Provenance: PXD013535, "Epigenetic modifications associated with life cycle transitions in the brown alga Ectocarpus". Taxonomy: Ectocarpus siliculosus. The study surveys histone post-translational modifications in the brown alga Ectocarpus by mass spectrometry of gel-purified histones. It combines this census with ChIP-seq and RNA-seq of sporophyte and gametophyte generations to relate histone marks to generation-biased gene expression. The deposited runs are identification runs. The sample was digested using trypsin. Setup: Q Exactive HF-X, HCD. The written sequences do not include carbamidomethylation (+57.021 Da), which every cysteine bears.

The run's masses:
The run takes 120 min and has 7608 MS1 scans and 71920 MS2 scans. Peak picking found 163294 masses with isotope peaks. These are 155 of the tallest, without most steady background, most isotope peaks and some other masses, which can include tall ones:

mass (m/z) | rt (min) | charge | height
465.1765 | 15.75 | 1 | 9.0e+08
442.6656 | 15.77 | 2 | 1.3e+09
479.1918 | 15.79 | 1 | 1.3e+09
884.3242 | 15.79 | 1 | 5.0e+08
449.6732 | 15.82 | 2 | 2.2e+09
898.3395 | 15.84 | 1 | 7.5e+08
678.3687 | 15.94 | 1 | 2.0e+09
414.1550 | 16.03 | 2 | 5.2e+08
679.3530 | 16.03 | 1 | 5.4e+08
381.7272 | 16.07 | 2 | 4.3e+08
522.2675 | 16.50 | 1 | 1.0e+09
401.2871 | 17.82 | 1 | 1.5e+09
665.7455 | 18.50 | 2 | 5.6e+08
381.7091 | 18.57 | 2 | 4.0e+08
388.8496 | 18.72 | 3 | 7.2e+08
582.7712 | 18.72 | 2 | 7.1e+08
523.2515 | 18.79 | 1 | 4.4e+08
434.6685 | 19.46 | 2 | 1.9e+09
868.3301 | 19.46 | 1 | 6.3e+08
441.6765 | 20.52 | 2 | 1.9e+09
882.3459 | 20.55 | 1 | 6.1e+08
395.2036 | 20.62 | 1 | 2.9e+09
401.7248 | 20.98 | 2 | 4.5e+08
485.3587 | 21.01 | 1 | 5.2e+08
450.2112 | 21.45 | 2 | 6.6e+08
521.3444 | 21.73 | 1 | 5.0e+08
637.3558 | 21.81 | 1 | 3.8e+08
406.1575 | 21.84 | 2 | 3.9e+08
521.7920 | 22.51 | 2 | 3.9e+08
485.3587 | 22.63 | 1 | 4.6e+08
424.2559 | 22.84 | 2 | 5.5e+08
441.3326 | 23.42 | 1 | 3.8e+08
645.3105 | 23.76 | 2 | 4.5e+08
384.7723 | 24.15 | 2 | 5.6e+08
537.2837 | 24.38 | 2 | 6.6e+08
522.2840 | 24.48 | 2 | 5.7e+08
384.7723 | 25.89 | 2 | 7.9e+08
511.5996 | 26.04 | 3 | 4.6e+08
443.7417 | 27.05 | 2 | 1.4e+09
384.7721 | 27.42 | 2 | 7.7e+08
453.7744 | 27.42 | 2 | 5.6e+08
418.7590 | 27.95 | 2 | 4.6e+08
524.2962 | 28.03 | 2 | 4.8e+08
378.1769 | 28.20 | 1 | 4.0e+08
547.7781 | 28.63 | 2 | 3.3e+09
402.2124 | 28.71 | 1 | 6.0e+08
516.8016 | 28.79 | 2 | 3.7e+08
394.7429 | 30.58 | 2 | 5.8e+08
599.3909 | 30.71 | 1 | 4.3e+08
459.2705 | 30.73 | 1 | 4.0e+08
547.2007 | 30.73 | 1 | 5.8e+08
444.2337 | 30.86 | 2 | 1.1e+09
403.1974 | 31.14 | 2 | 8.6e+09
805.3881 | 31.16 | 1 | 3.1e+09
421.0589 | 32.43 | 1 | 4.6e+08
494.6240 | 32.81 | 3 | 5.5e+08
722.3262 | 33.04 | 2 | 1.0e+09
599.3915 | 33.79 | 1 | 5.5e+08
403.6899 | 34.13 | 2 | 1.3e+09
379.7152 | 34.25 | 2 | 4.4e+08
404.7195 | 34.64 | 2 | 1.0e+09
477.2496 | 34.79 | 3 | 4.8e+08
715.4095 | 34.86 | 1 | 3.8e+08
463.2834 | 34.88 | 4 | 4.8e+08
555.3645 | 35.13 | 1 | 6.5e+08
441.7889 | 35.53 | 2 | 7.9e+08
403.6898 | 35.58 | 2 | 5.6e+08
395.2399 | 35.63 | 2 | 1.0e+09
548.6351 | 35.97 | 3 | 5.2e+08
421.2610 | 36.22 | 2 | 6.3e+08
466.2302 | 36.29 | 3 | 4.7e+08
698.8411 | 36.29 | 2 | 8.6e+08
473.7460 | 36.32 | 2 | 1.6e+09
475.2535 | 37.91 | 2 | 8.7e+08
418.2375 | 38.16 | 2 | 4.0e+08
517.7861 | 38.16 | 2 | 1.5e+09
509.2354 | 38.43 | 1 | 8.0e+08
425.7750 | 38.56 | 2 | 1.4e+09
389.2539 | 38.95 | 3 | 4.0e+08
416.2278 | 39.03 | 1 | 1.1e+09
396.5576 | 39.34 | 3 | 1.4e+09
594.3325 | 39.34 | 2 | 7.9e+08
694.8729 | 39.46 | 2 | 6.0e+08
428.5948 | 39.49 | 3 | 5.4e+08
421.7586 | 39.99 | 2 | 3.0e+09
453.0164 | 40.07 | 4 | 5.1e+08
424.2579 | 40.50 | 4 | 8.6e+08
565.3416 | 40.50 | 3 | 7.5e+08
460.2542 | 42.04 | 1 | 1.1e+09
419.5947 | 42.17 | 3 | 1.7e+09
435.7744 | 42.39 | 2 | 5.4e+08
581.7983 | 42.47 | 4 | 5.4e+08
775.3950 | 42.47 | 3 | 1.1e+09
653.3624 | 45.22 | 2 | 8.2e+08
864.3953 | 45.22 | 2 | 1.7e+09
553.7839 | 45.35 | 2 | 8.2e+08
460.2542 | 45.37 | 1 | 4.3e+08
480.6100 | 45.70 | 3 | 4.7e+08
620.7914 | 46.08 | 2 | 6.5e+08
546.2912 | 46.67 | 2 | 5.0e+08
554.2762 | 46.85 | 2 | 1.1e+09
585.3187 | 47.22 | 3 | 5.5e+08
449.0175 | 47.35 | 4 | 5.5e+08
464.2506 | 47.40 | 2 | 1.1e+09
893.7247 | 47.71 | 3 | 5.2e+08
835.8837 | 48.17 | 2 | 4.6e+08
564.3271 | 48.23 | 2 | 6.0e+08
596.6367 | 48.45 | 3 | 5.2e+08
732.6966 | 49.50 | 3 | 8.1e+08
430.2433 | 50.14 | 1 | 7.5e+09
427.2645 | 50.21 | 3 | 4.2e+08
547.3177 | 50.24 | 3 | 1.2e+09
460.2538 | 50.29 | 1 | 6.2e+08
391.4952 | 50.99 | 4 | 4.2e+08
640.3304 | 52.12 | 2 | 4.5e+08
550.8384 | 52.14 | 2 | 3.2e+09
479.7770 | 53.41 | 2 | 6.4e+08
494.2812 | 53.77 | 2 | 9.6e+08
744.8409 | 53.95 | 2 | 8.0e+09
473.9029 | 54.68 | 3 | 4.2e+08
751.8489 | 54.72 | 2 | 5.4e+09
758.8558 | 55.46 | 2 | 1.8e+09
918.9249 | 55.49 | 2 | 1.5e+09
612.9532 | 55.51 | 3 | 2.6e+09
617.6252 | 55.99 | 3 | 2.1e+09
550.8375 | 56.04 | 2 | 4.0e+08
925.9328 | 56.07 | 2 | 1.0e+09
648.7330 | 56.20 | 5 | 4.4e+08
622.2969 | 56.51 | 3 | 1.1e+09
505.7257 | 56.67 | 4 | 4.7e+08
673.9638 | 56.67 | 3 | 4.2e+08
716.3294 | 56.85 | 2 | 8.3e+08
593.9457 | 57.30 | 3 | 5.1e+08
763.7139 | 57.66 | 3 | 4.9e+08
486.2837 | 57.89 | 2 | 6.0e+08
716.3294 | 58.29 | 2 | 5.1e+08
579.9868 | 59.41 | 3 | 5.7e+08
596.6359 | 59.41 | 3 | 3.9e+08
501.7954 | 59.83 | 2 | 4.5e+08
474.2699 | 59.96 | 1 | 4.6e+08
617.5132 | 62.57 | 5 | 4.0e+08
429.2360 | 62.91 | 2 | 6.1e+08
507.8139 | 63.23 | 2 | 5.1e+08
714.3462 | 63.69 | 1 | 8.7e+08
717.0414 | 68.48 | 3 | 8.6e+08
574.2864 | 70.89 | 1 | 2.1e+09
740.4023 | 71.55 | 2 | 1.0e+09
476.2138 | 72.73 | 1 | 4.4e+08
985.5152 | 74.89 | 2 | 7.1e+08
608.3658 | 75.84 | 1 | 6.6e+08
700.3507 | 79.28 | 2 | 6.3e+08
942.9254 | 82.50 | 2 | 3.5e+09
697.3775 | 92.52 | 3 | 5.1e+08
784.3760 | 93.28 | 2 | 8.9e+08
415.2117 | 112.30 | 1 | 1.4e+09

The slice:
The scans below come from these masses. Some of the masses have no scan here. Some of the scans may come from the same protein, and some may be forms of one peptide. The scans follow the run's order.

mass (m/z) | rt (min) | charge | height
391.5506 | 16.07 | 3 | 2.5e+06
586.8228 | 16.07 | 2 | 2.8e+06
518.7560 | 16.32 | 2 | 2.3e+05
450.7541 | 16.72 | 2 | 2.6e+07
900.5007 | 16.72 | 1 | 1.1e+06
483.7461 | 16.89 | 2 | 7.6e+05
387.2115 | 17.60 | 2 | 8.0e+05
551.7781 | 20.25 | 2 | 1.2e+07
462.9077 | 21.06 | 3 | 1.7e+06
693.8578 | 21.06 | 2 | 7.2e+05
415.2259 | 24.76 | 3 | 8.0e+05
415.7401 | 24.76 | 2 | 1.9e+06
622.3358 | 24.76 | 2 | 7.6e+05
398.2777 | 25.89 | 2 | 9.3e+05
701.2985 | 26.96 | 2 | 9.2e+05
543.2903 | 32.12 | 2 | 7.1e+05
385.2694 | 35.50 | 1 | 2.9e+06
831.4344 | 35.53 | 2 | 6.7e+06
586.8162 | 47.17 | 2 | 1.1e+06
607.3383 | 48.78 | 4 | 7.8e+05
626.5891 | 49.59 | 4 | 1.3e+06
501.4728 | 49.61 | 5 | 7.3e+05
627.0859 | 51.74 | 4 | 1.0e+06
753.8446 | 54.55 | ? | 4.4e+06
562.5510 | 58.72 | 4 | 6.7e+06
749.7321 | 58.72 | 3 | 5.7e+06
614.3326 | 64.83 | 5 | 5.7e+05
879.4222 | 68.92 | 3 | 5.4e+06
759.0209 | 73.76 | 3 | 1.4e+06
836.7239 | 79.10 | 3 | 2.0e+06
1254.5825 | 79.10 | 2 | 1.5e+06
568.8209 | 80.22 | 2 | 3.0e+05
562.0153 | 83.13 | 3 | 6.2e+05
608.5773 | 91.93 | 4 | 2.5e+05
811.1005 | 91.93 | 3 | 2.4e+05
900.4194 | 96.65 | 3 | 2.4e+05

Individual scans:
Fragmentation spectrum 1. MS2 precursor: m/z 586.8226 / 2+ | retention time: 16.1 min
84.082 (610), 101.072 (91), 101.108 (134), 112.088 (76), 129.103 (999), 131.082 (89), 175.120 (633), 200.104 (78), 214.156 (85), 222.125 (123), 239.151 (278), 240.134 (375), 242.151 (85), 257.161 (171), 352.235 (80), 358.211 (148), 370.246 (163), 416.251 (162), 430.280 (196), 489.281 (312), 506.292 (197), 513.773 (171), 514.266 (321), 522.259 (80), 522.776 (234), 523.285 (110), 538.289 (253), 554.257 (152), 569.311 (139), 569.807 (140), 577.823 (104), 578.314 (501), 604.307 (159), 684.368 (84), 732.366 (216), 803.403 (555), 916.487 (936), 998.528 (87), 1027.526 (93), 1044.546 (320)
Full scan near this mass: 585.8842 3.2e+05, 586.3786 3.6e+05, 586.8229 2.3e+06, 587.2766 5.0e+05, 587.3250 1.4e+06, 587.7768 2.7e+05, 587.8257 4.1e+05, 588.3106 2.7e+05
Peak annotations:
m/z 175.120: y1
m/z 489.281: y4
m/z 604.307: y5
m/z 732.366: y6
m/z 803.403: y7
m/z 916.487: y8
m/z 1044.546: y9
m/z 522.776: y9²⁺
m/z 257.161: b2
m/z 370.246: b3
m/z 684.368: b6
m/z 998.528: b9
m/z 1027.526: y9-NH3
m/z 513.773: y9-H2O²⁺
m/z 514.266: y9-NH3²⁺
m/z 239.151: b2-H2O
m/z 240.134: b2-NH3
m/z 352.235: b3-H2O
m/z 101.108: a1
m/z 577.823: prec-H2O²⁺
m/z 578.314: prec-NH3²⁺
m/z 200.104: internal AQ
m/z 214.156: internal QL-CO
m/z 242.151: internal QL
m/z 84.082: immonium K-NH3
m/z 101.072: immonium Q
m/z 112.088: immonium R-NH3
Interpretation: KQLAQDAKDR, 99%
Protein: Uncharacterized protein (Esi_0220_0024, D8LIM9)

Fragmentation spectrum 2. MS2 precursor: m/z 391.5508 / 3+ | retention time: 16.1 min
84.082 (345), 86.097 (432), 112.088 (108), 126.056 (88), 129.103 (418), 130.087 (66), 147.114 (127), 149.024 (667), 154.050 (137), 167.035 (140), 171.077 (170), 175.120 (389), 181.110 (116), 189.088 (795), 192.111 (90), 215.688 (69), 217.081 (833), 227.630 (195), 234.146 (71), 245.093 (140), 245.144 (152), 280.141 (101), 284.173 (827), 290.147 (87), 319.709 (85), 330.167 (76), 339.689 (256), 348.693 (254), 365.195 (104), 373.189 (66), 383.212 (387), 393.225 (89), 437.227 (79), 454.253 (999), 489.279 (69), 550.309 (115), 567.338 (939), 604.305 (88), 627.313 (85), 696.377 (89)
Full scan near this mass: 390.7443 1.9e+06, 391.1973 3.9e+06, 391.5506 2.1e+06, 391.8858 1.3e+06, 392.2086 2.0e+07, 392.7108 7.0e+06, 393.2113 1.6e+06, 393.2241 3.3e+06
The same neutral mass as scan 1, in a different charge state and at about the same time. Recurring here: that scan's y1, y4 and y5.
Peak annotations:
m/z 175.120: y1
m/z 290.147: y2
m/z 489.279: y4
m/z 245.144: y4²⁺
m/z 604.305: y5
m/z 84.082: immonium K-NH3
m/z 86.097: immonium L/I
m/z 112.088: immonium R-NH3
Interpretation: KQLAQDAKDR, 90%
Protein: Uncharacterized protein (Esi_0220_0024, D8LIM9)

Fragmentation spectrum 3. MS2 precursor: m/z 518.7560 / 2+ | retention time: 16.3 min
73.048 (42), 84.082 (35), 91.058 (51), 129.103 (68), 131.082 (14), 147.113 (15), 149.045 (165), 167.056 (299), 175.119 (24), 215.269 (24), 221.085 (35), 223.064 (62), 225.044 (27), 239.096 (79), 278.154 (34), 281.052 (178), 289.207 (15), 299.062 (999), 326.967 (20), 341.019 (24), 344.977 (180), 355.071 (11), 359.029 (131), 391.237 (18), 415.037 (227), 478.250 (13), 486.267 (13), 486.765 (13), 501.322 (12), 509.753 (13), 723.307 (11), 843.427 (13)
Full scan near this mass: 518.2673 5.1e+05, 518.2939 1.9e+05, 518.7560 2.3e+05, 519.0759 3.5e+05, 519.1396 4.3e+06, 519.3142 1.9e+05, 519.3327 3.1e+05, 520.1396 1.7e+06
Peak annotations: no ion series assigned
Interpretation: no confident match

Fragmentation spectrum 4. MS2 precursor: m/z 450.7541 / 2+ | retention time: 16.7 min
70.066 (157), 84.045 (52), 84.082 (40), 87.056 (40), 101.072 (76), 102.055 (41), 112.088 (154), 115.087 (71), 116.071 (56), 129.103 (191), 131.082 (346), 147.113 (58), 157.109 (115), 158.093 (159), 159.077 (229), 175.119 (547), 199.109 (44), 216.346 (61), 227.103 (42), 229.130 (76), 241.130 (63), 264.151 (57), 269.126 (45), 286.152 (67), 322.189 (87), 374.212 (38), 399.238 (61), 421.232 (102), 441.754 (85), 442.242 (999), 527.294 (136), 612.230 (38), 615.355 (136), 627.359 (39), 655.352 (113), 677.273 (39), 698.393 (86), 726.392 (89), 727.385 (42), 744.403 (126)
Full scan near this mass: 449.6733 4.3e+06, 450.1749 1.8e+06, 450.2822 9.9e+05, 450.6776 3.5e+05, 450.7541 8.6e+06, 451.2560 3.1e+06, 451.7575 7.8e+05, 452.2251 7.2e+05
Peak annotations:
m/z 175.119: y1
m/z 374.212: y3
m/z 615.355: y5
m/z 744.403: y6
m/z 286.152: b2
m/z 399.238: b3
m/z 527.294: b4
m/z 264.151: b4²⁺
m/z 655.352: b5
m/z 726.392: b6
m/z 157.109: y1-H2O
m/z 158.093: y1-NH3
m/z 229.130: y2-NH3
m/z 269.126: b2-NH3
m/z 627.359: a5
m/z 698.393: a6
m/z 441.754: prec-H2O²⁺
m/z 442.242: prec-NH3²⁺
m/z 84.045: immonium E-H2O
m/z 101.072: immonium Q
m/z 102.055: immonium E
m/z 112.088: immonium R-NH3
Interpretation: RELQQAR, 99%
Protein: Uncharacterized protein (Esi_0220_0024, D8LIM9)

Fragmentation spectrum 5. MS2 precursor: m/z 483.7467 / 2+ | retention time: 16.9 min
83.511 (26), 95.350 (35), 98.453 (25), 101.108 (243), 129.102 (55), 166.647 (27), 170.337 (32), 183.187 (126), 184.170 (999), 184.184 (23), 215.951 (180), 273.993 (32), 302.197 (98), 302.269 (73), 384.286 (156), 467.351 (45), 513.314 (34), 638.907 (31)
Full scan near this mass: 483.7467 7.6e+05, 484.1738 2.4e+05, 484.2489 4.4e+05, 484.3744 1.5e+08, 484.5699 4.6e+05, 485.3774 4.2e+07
Peak annotations: no ion series assigned
Interpretation: no confident match

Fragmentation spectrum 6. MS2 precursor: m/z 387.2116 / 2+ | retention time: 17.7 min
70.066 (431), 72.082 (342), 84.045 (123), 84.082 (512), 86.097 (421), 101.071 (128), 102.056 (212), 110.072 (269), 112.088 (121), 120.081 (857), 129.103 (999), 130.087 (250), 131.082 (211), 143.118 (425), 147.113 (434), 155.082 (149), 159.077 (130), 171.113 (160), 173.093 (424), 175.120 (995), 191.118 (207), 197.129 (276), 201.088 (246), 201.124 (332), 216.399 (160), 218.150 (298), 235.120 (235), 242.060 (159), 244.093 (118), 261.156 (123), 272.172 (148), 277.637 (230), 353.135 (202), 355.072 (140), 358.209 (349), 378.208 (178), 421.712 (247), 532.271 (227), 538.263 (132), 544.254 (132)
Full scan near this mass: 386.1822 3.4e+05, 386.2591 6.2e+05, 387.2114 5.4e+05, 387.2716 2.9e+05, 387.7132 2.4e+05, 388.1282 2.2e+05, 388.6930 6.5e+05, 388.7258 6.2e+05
Peak annotations:
m/z 147.113: y1
m/z 218.150: y2
m/z 532.271: y5
m/z 129.103: y1-H2O
m/z 130.087: y1-NH3
m/z 201.124: y2-NH3
m/z 538.263: b5-H2O
m/z 101.071: a1
m/z 378.208: prec-H2O²⁺
m/z 84.045: immonium Q-NH3
m/z 84.082: immonium K-NH3
m/z 86.097: immonium L/I
Interpretation: QLAQDAK, 60%
Protein: Uncharacterized protein (Esi_0220_0024, D8LIM9), if the peptide is right

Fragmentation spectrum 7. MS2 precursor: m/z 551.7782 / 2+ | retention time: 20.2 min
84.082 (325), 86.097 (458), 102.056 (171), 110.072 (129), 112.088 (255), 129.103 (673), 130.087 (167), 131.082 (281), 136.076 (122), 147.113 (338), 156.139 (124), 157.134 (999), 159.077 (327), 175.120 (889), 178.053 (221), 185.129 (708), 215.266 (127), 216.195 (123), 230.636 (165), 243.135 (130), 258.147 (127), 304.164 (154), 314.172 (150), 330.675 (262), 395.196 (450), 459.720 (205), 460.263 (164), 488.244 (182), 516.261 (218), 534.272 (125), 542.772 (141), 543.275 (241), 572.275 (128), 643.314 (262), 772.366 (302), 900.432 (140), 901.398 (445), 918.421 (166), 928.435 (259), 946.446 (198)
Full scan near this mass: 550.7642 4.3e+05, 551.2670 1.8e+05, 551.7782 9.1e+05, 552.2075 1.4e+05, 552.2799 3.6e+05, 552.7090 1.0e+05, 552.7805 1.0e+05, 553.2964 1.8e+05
Peak annotations:
m/z 175.120: y1
m/z 304.164: y2
m/z 460.263: y3
m/z 330.675: y5²⁺
m/z 395.196: y6²⁺
m/z 918.421: y7
m/z 459.720: y7²⁺
m/z 516.261: y8²⁺
m/z 185.129: b2
m/z 314.172: b3
m/z 928.435: b8
m/z 572.275: y4-NH3
m/z 643.314: y5-NH3
m/z 772.366: y6-NH3
m/z 900.432: y7-H2O
m/z 901.398: y7-NH3
m/z 157.134: a2
m/z 542.772: prec-H2O²⁺
m/z 243.135: internal LE
m/z 86.097: immonium L/I
m/z 102.056: immonium E
m/z 112.088: immonium R-NH3
Interpretation: ALEEAERER, 99%
Protein: Uncharacterized protein (Esi_0220_0024, D8LIM9)

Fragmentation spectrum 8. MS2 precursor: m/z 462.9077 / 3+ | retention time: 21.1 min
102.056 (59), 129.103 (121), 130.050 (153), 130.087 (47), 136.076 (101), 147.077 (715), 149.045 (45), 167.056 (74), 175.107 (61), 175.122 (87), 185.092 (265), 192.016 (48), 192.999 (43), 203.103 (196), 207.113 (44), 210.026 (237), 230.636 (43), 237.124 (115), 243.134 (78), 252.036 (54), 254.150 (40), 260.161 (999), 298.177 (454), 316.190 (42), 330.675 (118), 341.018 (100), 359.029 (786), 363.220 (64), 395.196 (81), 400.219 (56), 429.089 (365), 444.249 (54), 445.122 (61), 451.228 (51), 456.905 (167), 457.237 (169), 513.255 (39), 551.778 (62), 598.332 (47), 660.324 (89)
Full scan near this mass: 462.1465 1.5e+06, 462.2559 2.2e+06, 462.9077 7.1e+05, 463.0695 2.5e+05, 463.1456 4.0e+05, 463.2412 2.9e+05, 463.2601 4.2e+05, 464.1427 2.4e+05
Compared with scan 7, this peptide measures about 284.16 Da heavier. Shared peaks include that scan's y1, y5²⁺ and y6²⁺. Shifted by that mass: scan 7's b3 to 598.332 (b5 here).
Peak annotations:
m/z 175.122: y1
m/z 230.636: y3²⁺
m/z 330.675: y5²⁺
m/z 395.196: y6²⁺
m/z 551.778: y9²⁺
m/z 598.332: b5
m/z 456.905: prec-H2O³⁺
m/z 457.237: prec-NH3³⁺
m/z 102.056: immonium E
Interpretation: QRALEEAERER, 90%
Protein: Uncharacterized protein (Esi_0220_0024, D8LIM9)

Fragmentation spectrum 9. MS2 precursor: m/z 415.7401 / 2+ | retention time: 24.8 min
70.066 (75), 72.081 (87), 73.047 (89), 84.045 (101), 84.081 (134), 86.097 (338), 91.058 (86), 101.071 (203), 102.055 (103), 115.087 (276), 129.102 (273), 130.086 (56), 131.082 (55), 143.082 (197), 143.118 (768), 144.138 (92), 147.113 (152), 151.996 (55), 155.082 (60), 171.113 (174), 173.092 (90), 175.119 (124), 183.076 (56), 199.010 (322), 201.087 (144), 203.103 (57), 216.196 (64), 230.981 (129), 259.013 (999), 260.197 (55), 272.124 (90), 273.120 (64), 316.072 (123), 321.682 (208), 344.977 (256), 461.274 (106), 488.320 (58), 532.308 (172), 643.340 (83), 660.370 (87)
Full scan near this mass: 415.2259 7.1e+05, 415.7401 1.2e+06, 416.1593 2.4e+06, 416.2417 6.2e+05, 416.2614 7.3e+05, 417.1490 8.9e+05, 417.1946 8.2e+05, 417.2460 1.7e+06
Peak annotations:
m/z 147.113: y1
m/z 260.197: y2
m/z 461.274: y4
m/z 532.308: y5
m/z 660.370: y6
m/z 171.113: b2
m/z 129.102: y1-H2O
m/z 130.086: y1-NH3
m/z 643.340: y6-NH3
m/z 321.682: y6-H2O²⁺
m/z 143.118: a2
m/z 273.120: internal ASN
m/z 84.045: immonium Q-NH3
m/z 84.081: immonium K-NH3
m/z 86.097: immonium L/I
m/z 101.071: immonium Q
Interpretation: GLQASNIK, 90%

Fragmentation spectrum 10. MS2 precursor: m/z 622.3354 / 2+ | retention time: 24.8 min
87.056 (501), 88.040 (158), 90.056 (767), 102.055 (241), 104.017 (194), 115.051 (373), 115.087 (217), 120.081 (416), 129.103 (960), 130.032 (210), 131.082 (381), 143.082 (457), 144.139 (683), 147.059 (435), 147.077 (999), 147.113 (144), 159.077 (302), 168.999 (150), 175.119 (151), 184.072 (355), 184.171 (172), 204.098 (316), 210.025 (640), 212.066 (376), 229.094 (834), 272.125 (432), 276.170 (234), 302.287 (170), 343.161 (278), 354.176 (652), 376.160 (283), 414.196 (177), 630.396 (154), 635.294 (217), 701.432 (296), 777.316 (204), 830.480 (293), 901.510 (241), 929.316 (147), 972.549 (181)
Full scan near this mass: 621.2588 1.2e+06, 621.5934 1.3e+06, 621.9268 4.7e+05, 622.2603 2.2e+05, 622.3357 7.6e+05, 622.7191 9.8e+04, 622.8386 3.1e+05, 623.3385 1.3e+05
Peak annotations:
m/z 147.113: y1
m/z 630.396: y7
m/z 701.432: y8
m/z 830.480: y9
m/z 901.510: y10
m/z 972.549: y11
m/z 143.082: b2
m/z 272.125: b3
m/z 343.161: b4
m/z 414.196: b5
m/z 129.103: y1-H2O
m/z 115.087: a2
m/z 102.055: immonium E
Interpretation: AAEAAEAAAAAAKK, 99%
Protein: Uncharacterized protein (Esi_0071_0111, D7G657)

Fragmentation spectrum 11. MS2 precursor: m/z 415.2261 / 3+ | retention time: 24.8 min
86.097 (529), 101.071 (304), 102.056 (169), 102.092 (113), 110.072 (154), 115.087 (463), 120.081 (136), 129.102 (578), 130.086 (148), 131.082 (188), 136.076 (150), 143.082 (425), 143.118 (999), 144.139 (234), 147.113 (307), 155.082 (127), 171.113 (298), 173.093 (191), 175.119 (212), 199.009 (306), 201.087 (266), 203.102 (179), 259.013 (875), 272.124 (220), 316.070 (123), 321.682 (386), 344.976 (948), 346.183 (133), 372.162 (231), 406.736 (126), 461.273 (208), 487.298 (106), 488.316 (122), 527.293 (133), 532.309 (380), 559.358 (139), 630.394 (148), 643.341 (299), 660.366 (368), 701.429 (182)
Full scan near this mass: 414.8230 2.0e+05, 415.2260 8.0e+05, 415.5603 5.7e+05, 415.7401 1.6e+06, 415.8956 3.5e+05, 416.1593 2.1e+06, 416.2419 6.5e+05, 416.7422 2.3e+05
The same neutral mass as scan 10, at another charge and at about the same time. The peaks in common include scan 10's b2, b3, y1, y7 and y8.
Peak annotations:
m/z 147.113: y1
m/z 488.316: y5
m/z 559.358: y6
m/z 630.394: y7
m/z 701.429: y8
m/z 143.082: b2
m/z 272.124: b3
m/z 129.102: y1-H2O
m/z 130.086: y1-NH3
m/z 406.736: y9-H2O²⁺
m/z 115.087: a2
m/z 102.056: immonium E
Interpretation: AAEAAEAAAAAAKK, 99%
Protein: Uncharacterized protein (Esi_0071_0111, D7G657)

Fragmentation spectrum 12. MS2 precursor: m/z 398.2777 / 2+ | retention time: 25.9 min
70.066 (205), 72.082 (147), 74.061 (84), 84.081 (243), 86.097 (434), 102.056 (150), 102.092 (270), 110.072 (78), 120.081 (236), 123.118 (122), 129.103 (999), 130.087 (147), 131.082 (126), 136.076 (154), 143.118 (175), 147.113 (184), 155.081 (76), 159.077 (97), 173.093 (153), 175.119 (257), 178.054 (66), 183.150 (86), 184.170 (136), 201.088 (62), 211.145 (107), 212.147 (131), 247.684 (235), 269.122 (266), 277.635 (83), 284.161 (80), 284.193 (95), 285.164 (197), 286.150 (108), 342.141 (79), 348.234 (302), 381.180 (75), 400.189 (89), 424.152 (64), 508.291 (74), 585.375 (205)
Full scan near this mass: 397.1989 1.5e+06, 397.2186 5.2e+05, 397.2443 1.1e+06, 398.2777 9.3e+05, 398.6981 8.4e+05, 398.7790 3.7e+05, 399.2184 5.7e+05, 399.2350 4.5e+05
Peak annotations: no ion series assigned
Interpretation: unidentified

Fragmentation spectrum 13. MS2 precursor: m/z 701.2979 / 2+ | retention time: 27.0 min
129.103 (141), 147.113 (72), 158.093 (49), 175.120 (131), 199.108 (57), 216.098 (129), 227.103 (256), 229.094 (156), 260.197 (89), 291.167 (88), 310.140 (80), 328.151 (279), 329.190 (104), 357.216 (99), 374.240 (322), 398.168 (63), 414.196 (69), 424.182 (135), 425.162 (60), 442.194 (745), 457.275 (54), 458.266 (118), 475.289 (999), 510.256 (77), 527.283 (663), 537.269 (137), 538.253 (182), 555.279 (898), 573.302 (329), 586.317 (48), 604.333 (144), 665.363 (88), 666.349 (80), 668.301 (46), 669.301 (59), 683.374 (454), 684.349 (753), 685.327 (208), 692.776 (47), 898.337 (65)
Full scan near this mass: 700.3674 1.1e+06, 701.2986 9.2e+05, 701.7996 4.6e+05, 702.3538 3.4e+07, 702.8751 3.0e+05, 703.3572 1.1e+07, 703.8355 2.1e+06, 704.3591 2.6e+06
Peak annotations: no ion series assigned
Interpretation: unidentified

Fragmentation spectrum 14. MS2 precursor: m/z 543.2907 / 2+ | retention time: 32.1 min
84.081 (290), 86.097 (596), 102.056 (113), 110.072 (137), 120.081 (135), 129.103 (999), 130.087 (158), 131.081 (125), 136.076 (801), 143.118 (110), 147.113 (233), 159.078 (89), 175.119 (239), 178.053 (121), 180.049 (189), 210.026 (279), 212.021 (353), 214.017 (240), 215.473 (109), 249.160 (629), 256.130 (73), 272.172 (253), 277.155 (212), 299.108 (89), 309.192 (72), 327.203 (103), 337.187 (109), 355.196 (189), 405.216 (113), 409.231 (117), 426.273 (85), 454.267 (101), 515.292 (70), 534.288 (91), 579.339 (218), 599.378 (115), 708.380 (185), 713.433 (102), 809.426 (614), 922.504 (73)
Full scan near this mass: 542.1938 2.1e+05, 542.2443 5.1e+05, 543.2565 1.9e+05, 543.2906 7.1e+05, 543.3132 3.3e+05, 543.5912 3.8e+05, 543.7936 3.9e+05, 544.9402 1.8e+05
Peak annotations:
m/z 175.119: y1
m/z 272.172: y2
m/z 409.231: y3
m/z 579.339: y5
m/z 708.380: y6
m/z 809.426: y7
m/z 405.216: y7²⁺
m/z 922.504: y8
m/z 277.155: b2
m/z 249.160: a2
m/z 534.288: prec-H2O²⁺
m/z 86.097: immonium L/I
m/z 102.056: immonium E
m/z 110.072: immonium H
m/z 136.076: immonium Y
Interpretation: YLTEGLHPR, 99%
Protein: Uncharacterized protein (Esi_0220_0042, D8LIP0)

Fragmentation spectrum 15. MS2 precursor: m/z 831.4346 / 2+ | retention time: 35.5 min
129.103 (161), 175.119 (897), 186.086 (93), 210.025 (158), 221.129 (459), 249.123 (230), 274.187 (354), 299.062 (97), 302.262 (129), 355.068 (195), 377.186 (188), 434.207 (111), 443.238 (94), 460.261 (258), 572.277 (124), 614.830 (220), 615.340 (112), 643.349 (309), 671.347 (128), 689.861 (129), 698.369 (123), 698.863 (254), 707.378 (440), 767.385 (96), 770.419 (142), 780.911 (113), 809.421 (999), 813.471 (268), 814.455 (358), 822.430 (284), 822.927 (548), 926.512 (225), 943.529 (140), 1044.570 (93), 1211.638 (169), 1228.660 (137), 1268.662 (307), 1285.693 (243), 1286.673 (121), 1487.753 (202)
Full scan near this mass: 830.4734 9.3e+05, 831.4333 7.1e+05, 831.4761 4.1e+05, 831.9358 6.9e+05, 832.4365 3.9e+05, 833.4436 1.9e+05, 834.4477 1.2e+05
Peak annotations: no ion series assigned
Interpretation: none found

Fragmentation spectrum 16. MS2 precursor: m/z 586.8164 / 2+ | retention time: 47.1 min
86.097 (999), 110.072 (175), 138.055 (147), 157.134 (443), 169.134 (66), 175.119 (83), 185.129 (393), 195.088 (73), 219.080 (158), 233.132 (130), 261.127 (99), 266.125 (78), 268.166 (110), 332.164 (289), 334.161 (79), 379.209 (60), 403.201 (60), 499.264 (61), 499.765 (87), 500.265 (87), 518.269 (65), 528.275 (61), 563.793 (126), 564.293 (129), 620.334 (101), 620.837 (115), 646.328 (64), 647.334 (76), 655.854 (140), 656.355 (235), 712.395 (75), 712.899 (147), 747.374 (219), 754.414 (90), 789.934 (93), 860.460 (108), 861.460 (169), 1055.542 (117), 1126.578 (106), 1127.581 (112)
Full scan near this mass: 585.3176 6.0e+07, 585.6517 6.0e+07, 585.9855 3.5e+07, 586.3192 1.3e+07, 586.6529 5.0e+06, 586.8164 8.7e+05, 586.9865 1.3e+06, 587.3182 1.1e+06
Peak annotations: no ion series assigned
Interpretation: not identified
Several fragments fit a peptide of similar m/z: IAM(ox)LAIAGHLTQQNTR (3+), giving y1 175.119, b2 185.129, b3 332.164, y4 518.269, y5 646.328, y6 747.374, y7 860.460

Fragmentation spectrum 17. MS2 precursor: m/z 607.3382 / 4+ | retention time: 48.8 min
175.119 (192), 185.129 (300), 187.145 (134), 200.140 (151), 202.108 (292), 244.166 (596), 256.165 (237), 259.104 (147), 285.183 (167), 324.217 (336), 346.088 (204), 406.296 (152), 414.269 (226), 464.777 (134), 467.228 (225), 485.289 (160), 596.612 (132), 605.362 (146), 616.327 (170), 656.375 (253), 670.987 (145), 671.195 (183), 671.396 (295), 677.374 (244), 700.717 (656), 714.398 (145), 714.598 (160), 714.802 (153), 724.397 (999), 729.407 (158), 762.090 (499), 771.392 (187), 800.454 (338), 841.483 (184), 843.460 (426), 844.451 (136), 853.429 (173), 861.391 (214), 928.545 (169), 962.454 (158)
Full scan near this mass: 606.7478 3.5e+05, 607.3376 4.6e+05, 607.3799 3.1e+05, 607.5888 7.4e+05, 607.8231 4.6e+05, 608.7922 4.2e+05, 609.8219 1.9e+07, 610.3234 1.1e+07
Peak annotations:
m/z 414.269: y4
m/z 800.454: y7
m/z 928.545: y8
m/z 464.777: y8²⁺
m/z 605.362: y11²⁺
m/z 700.717: y18³⁺
m/z 724.397: y19³⁺
m/z 762.090: y20³⁺
m/z 256.165: b3
Interpretation: AALAAYEERELPALKEEKPGLK, 90%
Protein: Uncharacterized protein (Esi_0071_0111, D7G657)

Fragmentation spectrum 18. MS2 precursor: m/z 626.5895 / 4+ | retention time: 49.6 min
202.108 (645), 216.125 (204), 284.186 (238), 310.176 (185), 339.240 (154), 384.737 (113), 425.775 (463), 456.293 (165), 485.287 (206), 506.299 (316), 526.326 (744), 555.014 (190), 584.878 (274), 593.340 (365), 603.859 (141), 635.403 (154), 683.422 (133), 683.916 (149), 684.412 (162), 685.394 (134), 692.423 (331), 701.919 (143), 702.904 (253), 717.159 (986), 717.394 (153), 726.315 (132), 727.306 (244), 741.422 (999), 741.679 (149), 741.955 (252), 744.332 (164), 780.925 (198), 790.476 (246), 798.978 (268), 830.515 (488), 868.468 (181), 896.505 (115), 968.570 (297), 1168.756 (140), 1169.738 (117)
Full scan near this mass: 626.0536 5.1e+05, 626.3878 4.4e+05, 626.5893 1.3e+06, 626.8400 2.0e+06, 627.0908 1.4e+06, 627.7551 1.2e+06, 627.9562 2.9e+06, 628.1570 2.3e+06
Peak annotations:
m/z 310.176: y2
m/z 506.299: y4
m/z 830.515: y7
m/z 1168.756: y10
m/z 584.878: y10²⁺
m/z 635.403: y11²⁺
m/z 692.423: y12²⁺
m/z 741.955: y13²⁺
m/z 798.978: y14²⁺
m/z 744.332: b6
m/z 683.422: y12-H2O²⁺
m/z 683.916: y12-NH3²⁺
m/z 726.315: b6-H2O
m/z 727.306: b6-NH3
m/z 339.240: internal PLK
m/z 684.412: internal PVKPVY
Interpretation: QKDAWDYNVNTPLKPVKPVYK, 90%
Protein: Uncharacterized protein (Esi_0037_0121, D8LLR3)

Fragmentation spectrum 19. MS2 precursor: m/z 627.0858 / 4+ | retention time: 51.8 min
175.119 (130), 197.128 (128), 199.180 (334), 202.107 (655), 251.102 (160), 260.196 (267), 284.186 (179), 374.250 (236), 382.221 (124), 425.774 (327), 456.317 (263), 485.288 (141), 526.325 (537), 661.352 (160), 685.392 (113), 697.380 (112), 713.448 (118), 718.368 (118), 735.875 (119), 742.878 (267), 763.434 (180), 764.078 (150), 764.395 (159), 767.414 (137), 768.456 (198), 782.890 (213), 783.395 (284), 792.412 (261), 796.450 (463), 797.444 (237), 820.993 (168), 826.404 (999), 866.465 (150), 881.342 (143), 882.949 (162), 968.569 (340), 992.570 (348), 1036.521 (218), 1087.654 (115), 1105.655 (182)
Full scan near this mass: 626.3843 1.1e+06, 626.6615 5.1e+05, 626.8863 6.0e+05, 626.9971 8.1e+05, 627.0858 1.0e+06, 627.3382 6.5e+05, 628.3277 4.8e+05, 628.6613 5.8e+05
Peak annotations:
m/z 763.434: y6
m/z 382.221: y6²⁺
m/z 1087.654: y9
m/z 713.448: y12²⁺
m/z 820.993: y14²⁺
Interpretation: DAWDYNVNTPLKPVKPVYKKE isolated at M+1, 60%
Protein: Uncharacterized protein (Esi_0037_0121, D8LLR3), if the peptide is right

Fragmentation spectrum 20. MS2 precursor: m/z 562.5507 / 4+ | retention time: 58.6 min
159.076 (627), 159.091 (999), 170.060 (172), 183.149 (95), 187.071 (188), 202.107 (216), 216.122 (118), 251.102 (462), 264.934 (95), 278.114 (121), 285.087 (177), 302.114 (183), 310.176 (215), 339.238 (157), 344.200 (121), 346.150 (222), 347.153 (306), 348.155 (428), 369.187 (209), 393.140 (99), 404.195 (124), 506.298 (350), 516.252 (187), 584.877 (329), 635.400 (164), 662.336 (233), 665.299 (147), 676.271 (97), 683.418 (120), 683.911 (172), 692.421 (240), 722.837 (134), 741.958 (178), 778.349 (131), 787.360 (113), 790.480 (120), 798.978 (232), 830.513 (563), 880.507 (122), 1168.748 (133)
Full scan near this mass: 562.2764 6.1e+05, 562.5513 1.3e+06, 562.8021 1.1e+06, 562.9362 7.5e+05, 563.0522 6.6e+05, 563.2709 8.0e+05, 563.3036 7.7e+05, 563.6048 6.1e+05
Relative to scan 18, the neutral mass is about 256.16 Da lighter. Shared peaks include scan 18's y4, y7, y10, y10²⁺, y11²⁺, y12²⁺, y13²⁺ and y14²⁺.
Peak annotations:
m/z 310.176: y2
m/z 506.298: y4
m/z 830.513: y7
m/z 1168.748: y10
m/z 584.877: y10²⁺
m/z 635.400: y11²⁺
m/z 692.421: y12²⁺
m/z 741.958: y13²⁺
m/z 798.978: y14²⁺
m/z 880.507: y15²⁺
m/z 187.071: b2
m/z 683.418: y12-H2O²⁺
m/z 683.911: y12-NH3²⁺
m/z 159.076: a2
m/z 278.114: internal YN
m/z 302.114: internal WD
m/z 339.238: internal PLK
m/z 393.140: internal DYN
m/z 159.091: immonium W
Interpretation: DAWDYNVNTPLKPVKPVYK, 99%
Protein: Uncharacterized protein (Esi_0037_0121, D8LLR3)

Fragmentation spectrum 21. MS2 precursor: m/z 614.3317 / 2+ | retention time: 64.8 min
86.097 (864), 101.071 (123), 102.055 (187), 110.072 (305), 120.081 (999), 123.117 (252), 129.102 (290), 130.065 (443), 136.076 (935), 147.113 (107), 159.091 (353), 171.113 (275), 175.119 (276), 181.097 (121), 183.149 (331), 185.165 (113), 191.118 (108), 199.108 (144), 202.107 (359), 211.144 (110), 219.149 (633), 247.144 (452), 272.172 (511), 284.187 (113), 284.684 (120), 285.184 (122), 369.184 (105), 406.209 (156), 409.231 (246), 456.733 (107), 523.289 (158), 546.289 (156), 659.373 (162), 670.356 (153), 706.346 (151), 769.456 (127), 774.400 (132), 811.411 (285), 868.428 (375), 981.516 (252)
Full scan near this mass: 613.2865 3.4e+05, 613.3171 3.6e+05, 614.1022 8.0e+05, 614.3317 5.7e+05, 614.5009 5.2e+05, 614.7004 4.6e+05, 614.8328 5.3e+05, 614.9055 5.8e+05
Peak annotations:
m/z 175.119: y1
m/z 811.411: y6
m/z 406.209: y6²⁺
m/z 868.428: y7
m/z 981.516: y8
m/z 247.144: b2
m/z 219.149: a2
m/z 171.113: internal LG
m/z 181.097: internal PT-H2O
m/z 199.108: internal PT
m/z 86.097: immonium L/I
m/z 101.071: immonium Q
m/z 120.081: immonium F
m/z 136.076: immonium Y
Interpretation: VFLGPTFYQR, 60%
Protein: DNA-directed RNA polymerase subunit beta (Esi_0115_0051, D7FHZ3), if the peptide is right

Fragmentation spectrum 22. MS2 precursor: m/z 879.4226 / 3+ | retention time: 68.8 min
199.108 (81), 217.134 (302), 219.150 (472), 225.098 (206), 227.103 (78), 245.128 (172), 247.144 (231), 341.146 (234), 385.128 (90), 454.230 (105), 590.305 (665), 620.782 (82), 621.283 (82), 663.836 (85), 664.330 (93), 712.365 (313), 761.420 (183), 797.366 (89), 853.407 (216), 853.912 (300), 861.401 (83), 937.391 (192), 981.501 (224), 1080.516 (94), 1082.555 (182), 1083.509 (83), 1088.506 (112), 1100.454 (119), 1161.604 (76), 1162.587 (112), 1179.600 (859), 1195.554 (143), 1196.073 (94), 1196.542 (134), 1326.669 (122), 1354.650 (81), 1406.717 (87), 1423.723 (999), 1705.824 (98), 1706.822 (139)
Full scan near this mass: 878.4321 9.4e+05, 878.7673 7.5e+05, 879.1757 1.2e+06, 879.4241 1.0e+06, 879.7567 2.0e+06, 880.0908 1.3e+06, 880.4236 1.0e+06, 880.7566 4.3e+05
Peak annotations:
m/z 761.420: y7
m/z 981.501: y9
m/z 1082.555: y10
m/z 1179.600: y11
m/z 590.305: y11²⁺
m/z 1326.669: y12
m/z 663.836: y12²⁺
m/z 1423.723: y13
m/z 712.365: y13²⁺
m/z 1195.554: y22²⁺
m/z 247.144: b2
m/z 937.391: b9
m/z 1100.454: b10
m/z 454.230: y8-NH3²⁺
m/z 219.150: a2
m/z 199.108: internal PT
m/z 217.134: internal PF-CO
m/z 245.128: internal PF
Interpretation: VFSTNDGTDYIPFPTGYSGEVNKK, 90%
Protein: Uncharacterized protein (Esi_0037_0121, D8LLR3)

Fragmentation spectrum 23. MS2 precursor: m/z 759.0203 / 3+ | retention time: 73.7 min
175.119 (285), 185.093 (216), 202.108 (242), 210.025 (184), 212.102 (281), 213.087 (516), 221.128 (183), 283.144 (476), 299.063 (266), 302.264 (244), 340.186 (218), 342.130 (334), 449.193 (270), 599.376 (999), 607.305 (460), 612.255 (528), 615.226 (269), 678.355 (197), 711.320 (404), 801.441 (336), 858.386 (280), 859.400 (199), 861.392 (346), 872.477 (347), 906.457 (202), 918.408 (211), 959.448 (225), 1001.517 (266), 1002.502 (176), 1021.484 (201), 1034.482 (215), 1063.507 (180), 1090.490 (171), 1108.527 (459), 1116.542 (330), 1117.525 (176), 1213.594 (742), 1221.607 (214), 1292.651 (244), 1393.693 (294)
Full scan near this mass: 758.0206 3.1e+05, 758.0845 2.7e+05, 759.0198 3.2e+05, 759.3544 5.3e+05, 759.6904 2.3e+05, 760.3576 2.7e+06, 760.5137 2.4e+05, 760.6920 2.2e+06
Peak annotations: no ion series assigned
Interpretation: unidentified

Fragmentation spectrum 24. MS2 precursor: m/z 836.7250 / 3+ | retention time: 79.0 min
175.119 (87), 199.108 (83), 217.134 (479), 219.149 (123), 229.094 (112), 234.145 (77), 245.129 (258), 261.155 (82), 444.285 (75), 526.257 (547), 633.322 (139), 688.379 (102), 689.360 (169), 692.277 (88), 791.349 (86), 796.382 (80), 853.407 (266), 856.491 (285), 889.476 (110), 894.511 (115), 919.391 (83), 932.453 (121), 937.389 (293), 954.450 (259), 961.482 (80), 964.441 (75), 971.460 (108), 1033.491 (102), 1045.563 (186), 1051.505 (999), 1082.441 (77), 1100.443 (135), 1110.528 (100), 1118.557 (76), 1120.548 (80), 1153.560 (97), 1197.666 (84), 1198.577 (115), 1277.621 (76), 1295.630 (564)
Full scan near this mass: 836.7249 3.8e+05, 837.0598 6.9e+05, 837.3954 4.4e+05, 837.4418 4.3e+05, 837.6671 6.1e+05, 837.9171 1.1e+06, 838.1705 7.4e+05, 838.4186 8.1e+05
Against scan 22, the neutral mass is about 128.09 Da lighter. Recurring here: that scan's b9 and b10. Shifted by that mass, divided by the ion's charge: that scan's y7 to 633.322 (y6 here), y9 to 853.407 (y8 here), y10 to 954.450 (y9 here), y11 to 1051.505 (y10 here), y11²⁺ to 526.257 (y10²⁺ here).
Peak annotations:
m/z 261.155: y2
m/z 633.322: y6
m/z 796.382: y7
m/z 853.407: y8
m/z 954.450: y9
m/z 1051.505: y10
m/z 526.257: y10²⁺
m/z 1198.577: y11
m/z 1295.630: y12
m/z 937.389: b9
m/z 1100.443: b10
m/z 1033.491: y10-H2O
m/z 1277.621: y12-H2O
m/z 971.460: y18-H2O²⁺
m/z 919.391: b9-H2O
m/z 1082.441: b10-H2O
m/z 219.149: a2
m/z 199.108: internal PT
m/z 217.134: internal PF-CO
m/z 245.129: internal PF
Interpretation: VFSTNDGTDYIPFPTGYSGEVNK, 90%
Protein: Uncharacterized protein (Esi_0037_0121, D8LLR3)

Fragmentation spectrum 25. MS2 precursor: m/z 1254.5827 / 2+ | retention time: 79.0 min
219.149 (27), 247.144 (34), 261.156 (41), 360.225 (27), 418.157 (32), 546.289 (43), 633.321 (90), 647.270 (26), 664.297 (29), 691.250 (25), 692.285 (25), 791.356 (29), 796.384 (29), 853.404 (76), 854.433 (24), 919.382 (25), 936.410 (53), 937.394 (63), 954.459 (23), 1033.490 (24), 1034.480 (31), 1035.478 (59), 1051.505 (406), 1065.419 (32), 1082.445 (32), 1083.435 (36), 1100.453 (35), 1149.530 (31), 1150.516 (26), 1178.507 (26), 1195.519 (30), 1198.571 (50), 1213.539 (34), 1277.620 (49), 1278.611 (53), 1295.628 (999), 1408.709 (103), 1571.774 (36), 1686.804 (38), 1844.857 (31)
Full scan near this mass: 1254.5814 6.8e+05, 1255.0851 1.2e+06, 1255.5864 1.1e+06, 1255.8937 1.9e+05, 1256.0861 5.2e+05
Same neutral mass as scan 24, in a different charge state and at about the same time. The peaks in common include scan 24's y2, y6, y7, y8, y9, y10, y11 and y12.
Peak annotations:
m/z 261.156: y2
m/z 360.225: y3
m/z 546.289: y5
m/z 633.321: y6
m/z 796.384: y7
m/z 853.404: y8
m/z 954.459: y9
m/z 1051.505: y10
m/z 1198.571: y11
m/z 1295.628: y12
m/z 1408.709: y13
m/z 1571.774: y14
m/z 1686.804: y15
m/z 1844.857: y17
m/z 247.144: b2
m/z 664.297: b6
m/z 937.394: b9
m/z 1100.453: b10
m/z 1213.539: b11
m/z 1033.490: y10-H2O
m/z 1034.480: y10-NH3
m/z 1277.620: y12-H2O
m/z 1278.611: y12-NH3
m/z 647.270: b6-NH3
m/z 919.382: b9-H2O
m/z 1082.445: b10-H2O
m/z 1083.435: b10-NH3
m/z 1195.519: b11-H2O
m/z 219.149: a2
m/z 418.157: internal STND
Interpretation: VFSTNDGTDYIPFPTGYSGEVNK, 99%
Protein: Uncharacterized protein (Esi_0037_0121, D8LLR3)

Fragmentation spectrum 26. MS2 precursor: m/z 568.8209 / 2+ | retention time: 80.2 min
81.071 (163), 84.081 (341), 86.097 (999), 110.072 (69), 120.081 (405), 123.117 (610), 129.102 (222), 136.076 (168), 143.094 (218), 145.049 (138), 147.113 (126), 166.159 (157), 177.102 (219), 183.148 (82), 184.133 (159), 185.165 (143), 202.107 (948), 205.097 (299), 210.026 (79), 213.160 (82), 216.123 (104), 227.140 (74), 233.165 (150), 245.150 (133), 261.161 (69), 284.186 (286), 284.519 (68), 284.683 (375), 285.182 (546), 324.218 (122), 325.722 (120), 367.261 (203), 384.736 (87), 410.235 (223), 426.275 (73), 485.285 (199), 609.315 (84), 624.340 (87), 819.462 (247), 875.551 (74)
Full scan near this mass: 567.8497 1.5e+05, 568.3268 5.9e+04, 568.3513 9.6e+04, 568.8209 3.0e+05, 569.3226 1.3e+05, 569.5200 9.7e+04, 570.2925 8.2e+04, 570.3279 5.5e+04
Peak annotations:
m/z 147.113: y1
m/z 819.462: y7
m/z 410.235: y7²⁺
m/z 205.097: b2
m/z 129.102: y1-H2O
m/z 177.102: a2
m/z 84.081: immonium K-NH3
m/z 86.097: immonium L/I
m/z 120.081: immonium F
m/z 136.076: immonium Y
Interpretation: GFLPLADLYK, 90%
Protein: DNA/RNA-binding domain-containing protein (Esi_0327_0024, D7FXG2)

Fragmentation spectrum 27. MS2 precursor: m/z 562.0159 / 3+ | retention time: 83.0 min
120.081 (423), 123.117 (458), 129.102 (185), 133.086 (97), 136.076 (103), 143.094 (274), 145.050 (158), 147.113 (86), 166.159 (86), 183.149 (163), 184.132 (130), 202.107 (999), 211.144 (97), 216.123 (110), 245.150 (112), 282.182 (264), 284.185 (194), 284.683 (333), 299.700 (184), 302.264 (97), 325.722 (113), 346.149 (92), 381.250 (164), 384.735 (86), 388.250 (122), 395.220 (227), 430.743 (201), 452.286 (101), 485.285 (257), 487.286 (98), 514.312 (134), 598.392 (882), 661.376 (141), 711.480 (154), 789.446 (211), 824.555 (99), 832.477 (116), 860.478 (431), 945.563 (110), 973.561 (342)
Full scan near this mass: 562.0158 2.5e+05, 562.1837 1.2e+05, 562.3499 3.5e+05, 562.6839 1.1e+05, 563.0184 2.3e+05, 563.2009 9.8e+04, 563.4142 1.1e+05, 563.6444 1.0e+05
Peak annotations:
m/z 147.113: y1
m/z 388.250: y4
m/z 598.392: y6
m/z 299.700: y6²⁺
m/z 711.480: y7
m/z 824.555: y8
m/z 514.312: b4
m/z 661.376: b5
m/z 789.446: b6
m/z 395.220: b6²⁺
m/z 860.478: b7
m/z 430.743: b7²⁺
m/z 973.561: b8
m/z 487.286: b8²⁺
m/z 129.102: y1-H2O
m/z 832.477: a7
m/z 945.563: a8
m/z 183.149: internal IP-CO
m/z 211.144: internal IP
m/z 282.182: internal PIA
m/z 381.250: internal PIAV
m/z 452.286: internal PIAVA
m/z 120.081: immonium F
Interpretation: IRPFFQALIPIAVAK, 99%
Protein: Uncharacterized protein (Esi_0058_0065, D7G4T3)

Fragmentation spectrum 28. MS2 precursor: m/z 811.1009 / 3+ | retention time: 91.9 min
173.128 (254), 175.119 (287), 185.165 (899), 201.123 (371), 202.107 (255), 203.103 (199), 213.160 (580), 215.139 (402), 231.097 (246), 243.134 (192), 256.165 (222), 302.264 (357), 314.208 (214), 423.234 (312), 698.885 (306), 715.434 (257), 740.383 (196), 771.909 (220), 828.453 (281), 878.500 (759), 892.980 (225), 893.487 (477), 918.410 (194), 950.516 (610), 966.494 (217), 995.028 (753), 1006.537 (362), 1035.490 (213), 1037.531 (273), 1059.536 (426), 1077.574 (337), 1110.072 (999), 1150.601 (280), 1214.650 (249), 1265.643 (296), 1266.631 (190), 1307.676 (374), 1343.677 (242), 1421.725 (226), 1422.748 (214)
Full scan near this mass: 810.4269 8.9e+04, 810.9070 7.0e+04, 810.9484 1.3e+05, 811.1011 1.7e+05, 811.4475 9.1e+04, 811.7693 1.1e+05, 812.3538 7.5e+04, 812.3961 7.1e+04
Peak annotations:
m/z 175.119: y1
m/z 423.234: y3
m/z 893.487: y7
m/z 1006.537: y8
m/z 1077.574: y9
m/z 1214.650: y10
m/z 1343.677: y11
m/z 771.909: y13²⁺
m/z 828.453: y14²⁺
m/z 892.980: y15²⁺
m/z 995.028: y17²⁺
m/z 1059.536: y18²⁺
m/z 1110.072: y19²⁺
m/z 740.383: y19³⁺
m/z 213.160: b2
m/z 314.208: b3
m/z 185.165: a2
m/z 203.103: internal TE-CO
m/z 215.139: internal LT
m/z 231.097: internal TE
m/z 243.134: internal EL
Interpretation: VLTEGFELAKEHALELLDTFR, 99%
Protein: Uncharacterized protein (Esi_0220_0042, D8LIP0)

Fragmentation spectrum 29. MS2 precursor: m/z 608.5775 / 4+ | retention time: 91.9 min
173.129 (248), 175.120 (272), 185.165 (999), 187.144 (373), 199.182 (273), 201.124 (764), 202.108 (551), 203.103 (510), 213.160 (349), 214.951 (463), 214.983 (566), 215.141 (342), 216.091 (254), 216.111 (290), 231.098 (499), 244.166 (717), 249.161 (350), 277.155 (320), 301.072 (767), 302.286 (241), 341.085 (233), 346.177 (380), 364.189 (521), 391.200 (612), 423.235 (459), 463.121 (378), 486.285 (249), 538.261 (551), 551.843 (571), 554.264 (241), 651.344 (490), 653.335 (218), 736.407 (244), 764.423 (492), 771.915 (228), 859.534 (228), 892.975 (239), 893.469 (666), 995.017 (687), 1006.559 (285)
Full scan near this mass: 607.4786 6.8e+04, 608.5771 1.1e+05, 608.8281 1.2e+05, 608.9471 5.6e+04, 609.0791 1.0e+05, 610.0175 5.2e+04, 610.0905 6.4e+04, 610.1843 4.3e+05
Same neutral mass as scan 28, at another charge and at about the same time. Shared peaks include scan 28's b2, y1, y3, y7, y8, y13²⁺, y15²⁺ and y17²⁺.
Peak annotations:
m/z 175.120: y1
m/z 423.235: y3
m/z 538.261: y4
m/z 651.344: y5
m/z 764.423: y6
m/z 893.469: y7
m/z 1006.559: y8
m/z 736.407: y12²⁺
m/z 771.915: y13²⁺
m/z 892.975: y15²⁺
m/z 995.017: y17²⁺
m/z 213.160: b2
m/z 185.165: a2
Interpretation: VLTEGFELAKEHALELLDTFR, 99%
Protein: Uncharacterized protein (Esi_0220_0042, D8LIP0)

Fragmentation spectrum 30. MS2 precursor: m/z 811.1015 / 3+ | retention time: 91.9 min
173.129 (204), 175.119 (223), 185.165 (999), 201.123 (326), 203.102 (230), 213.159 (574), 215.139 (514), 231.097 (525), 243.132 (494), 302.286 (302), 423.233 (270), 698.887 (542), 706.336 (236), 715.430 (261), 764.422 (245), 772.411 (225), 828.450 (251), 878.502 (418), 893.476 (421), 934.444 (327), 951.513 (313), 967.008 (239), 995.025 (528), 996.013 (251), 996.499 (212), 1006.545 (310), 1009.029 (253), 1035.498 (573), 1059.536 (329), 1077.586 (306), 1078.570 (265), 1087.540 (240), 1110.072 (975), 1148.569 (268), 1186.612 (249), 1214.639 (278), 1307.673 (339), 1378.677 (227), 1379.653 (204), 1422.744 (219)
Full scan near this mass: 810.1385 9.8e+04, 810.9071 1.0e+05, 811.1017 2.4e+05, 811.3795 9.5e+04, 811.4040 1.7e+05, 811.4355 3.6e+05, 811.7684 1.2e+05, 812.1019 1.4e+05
The same neutral mass as scan 29, in a different charge state and at about the same time. Recurring here: that scan's b2, y1, y3, y6, y7, y8 and y17²⁺.
Peak annotations:
m/z 175.119: y1
m/z 423.233: y3
m/z 764.422: y6
m/z 893.476: y7
m/z 1006.545: y8
m/z 1077.586: y9
m/z 1214.639: y10
m/z 828.450: y14²⁺
m/z 995.025: y17²⁺
m/z 1059.536: y18²⁺
m/z 1110.072: y19²⁺
m/z 213.159: b2
m/z 996.013: b18-H2O²⁺
m/z 996.499: b18-NH3²⁺
m/z 185.165: a2
m/z 203.102: internal TE-CO
m/z 215.139: internal LT
m/z 231.097: internal TE
m/z 243.132: internal EL
Interpretation: VLTEGFELAKEHALELLDTFR, 99%
Protein: Uncharacterized protein (Esi_0220_0042, D8LIP0)

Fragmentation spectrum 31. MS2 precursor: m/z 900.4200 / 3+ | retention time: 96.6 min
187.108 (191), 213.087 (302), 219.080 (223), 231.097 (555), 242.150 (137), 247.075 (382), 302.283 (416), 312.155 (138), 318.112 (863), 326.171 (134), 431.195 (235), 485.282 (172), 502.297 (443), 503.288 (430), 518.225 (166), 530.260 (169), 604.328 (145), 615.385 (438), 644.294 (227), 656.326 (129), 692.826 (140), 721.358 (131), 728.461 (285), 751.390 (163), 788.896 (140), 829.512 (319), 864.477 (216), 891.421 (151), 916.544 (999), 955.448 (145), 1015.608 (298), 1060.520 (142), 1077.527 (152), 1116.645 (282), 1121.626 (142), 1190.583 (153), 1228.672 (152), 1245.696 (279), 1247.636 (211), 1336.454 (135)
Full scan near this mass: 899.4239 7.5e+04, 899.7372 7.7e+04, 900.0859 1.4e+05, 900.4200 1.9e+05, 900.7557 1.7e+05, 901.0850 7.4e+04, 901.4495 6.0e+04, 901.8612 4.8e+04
Peak annotations:
m/z 502.297: y4
m/z 615.385: y5
m/z 728.461: y6
m/z 829.512: y7
m/z 916.544: y8
m/z 1015.608: y9
m/z 1116.645: y10
m/z 1245.696: y11
m/z 247.075: b2
m/z 318.112: b3
m/z 431.195: b4
m/z 518.225: b5
m/z 1228.672: y11-NH3
m/z 1336.454: b12-H2O
m/z 219.080: a2
m/z 187.108: internal SV
m/z 213.087: internal ET-H2O
m/z 231.097: internal ET
m/z 242.150: internal QL
Interpretation: DMALSCQEDGCSVETVSTLLNQLK isolated at M+1, 99%
Protein: Uncharacterized protein (Esi_0037_0121, D8LLR3)

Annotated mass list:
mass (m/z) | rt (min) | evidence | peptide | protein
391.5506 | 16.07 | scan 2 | KQLAQDAKDR | Uncharacterized protein (D8LIM9)
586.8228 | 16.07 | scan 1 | KQLAQDAKDR | Uncharacterized protein (D8LIM9)
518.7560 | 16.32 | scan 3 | unknown | -
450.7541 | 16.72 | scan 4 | RELQQAR | Uncharacterized protein (D8LIM9)
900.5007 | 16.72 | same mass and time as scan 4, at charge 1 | RELQQAR | Uncharacterized protein (D8LIM9)
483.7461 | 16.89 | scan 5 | unknown | -
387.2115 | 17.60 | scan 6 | QLAQDAK (uncertain) | Uncharacterized protein (D8LIM9), if the peptide is right
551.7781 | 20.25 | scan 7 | ALEEAERER | Uncharacterized protein (D8LIM9)
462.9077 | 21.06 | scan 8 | QRALEEAERER | Uncharacterized protein (D8LIM9)
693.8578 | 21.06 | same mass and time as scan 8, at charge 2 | QRALEEAERER | Uncharacterized protein (D8LIM9)
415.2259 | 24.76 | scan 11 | AAEAAEAAAAAAKK | Uncharacterized protein (D7G657)
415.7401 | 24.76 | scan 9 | GLQASNIK | -
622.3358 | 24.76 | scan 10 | AAEAAEAAAAAAKK | Uncharacterized protein (D7G657)
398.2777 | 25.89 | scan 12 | unknown | -
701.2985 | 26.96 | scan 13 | unknown | -
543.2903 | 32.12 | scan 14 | YLTEGLHPR | Uncharacterized protein (D8LIP0)
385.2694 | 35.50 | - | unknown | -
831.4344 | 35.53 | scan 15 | unknown | -
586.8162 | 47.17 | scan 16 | unknown | -
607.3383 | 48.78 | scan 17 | AALAAYEERELPALKEEKPGLK | Uncharacterized protein (D7G657)
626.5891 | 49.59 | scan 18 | QKDAWDYNVNTPLKPVKPVYK | Uncharacterized protein (D8LLR3)
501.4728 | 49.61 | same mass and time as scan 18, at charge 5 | QKDAWDYNVNTPLKPVKPVYK | Uncharacterized protein (D8LLR3)
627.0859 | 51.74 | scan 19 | DAWDYNVNTPLKPVKPVYKKE isolated at M+1 (uncertain) | Uncharacterized protein (D8LLR3), if the peptide is right
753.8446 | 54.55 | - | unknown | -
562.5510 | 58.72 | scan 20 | DAWDYNVNTPLKPVKPVYK | Uncharacterized protein (D8LLR3)
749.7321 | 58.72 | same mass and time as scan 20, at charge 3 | DAWDYNVNTPLKPVKPVYK | Uncharacterized protein (D8LLR3)
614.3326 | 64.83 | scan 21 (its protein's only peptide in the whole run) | VFLGPTFYQR (uncertain) | DNA-directed RNA polymerase subunit beta (D7FHZ3), if the peptide is right (rests on one peptide)
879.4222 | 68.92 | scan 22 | VFSTNDGTDYIPFPTGYSGEVNKK | Uncharacterized protein (D8LLR3)
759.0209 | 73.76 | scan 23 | unknown | -
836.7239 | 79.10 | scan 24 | VFSTNDGTDYIPFPTGYSGEVNK | Uncharacterized protein (D8LLR3)
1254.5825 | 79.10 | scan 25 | VFSTNDGTDYIPFPTGYSGEVNK | Uncharacterized protein (D8LLR3)
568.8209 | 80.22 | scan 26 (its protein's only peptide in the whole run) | GFLPLADLYK | DNA/RNA-binding domain-containing protein (D7FXG2) (rests on one peptide)
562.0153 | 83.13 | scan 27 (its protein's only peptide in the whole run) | IRPFFQALIPIAVAK | Uncharacterized protein (D7G4T3) (rests on one peptide)
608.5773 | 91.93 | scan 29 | VLTEGFELAKEHALELLDTFR | Uncharacterized protein (D8LIP0)
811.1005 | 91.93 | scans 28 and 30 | VLTEGFELAKEHALELLDTFR | Uncharacterized protein (D8LIP0)
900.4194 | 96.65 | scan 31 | DMALSCQEDGCSVETVSTLLNQLK isolated at M+1 | Uncharacterized protein (D8LLR3)

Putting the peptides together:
- Scans 1, 2, 4, 7 and 8: 4 peptides of Uncharacterized protein (Esi_0220_0024, D8LIM9). These scans cover residues 125-134, 143-149 and 211-221 of its 241 residues. Scan 6 may belong here too.
- Scans 10, 11 and 17: 2 peptides of Uncharacterized protein (Esi_0071_0111, D7G657). These scans cover residues 207-228 and 253-266 of its 266 residues.
- Scans 14, 28, 29 and 30: 2 peptides of Uncharacterized protein (Esi_0220_0042, D8LIP0). These scans cover residues 110-139 of its 545 residues.
- Scans 18, 20, 22, 24, 25 and 31: 5 peptides of Uncharacterized protein (Esi_0037_0121, D8LLR3). These scans cover residues 61-84 and 126-170 of its 172 residues. Scan 19 may belong here too.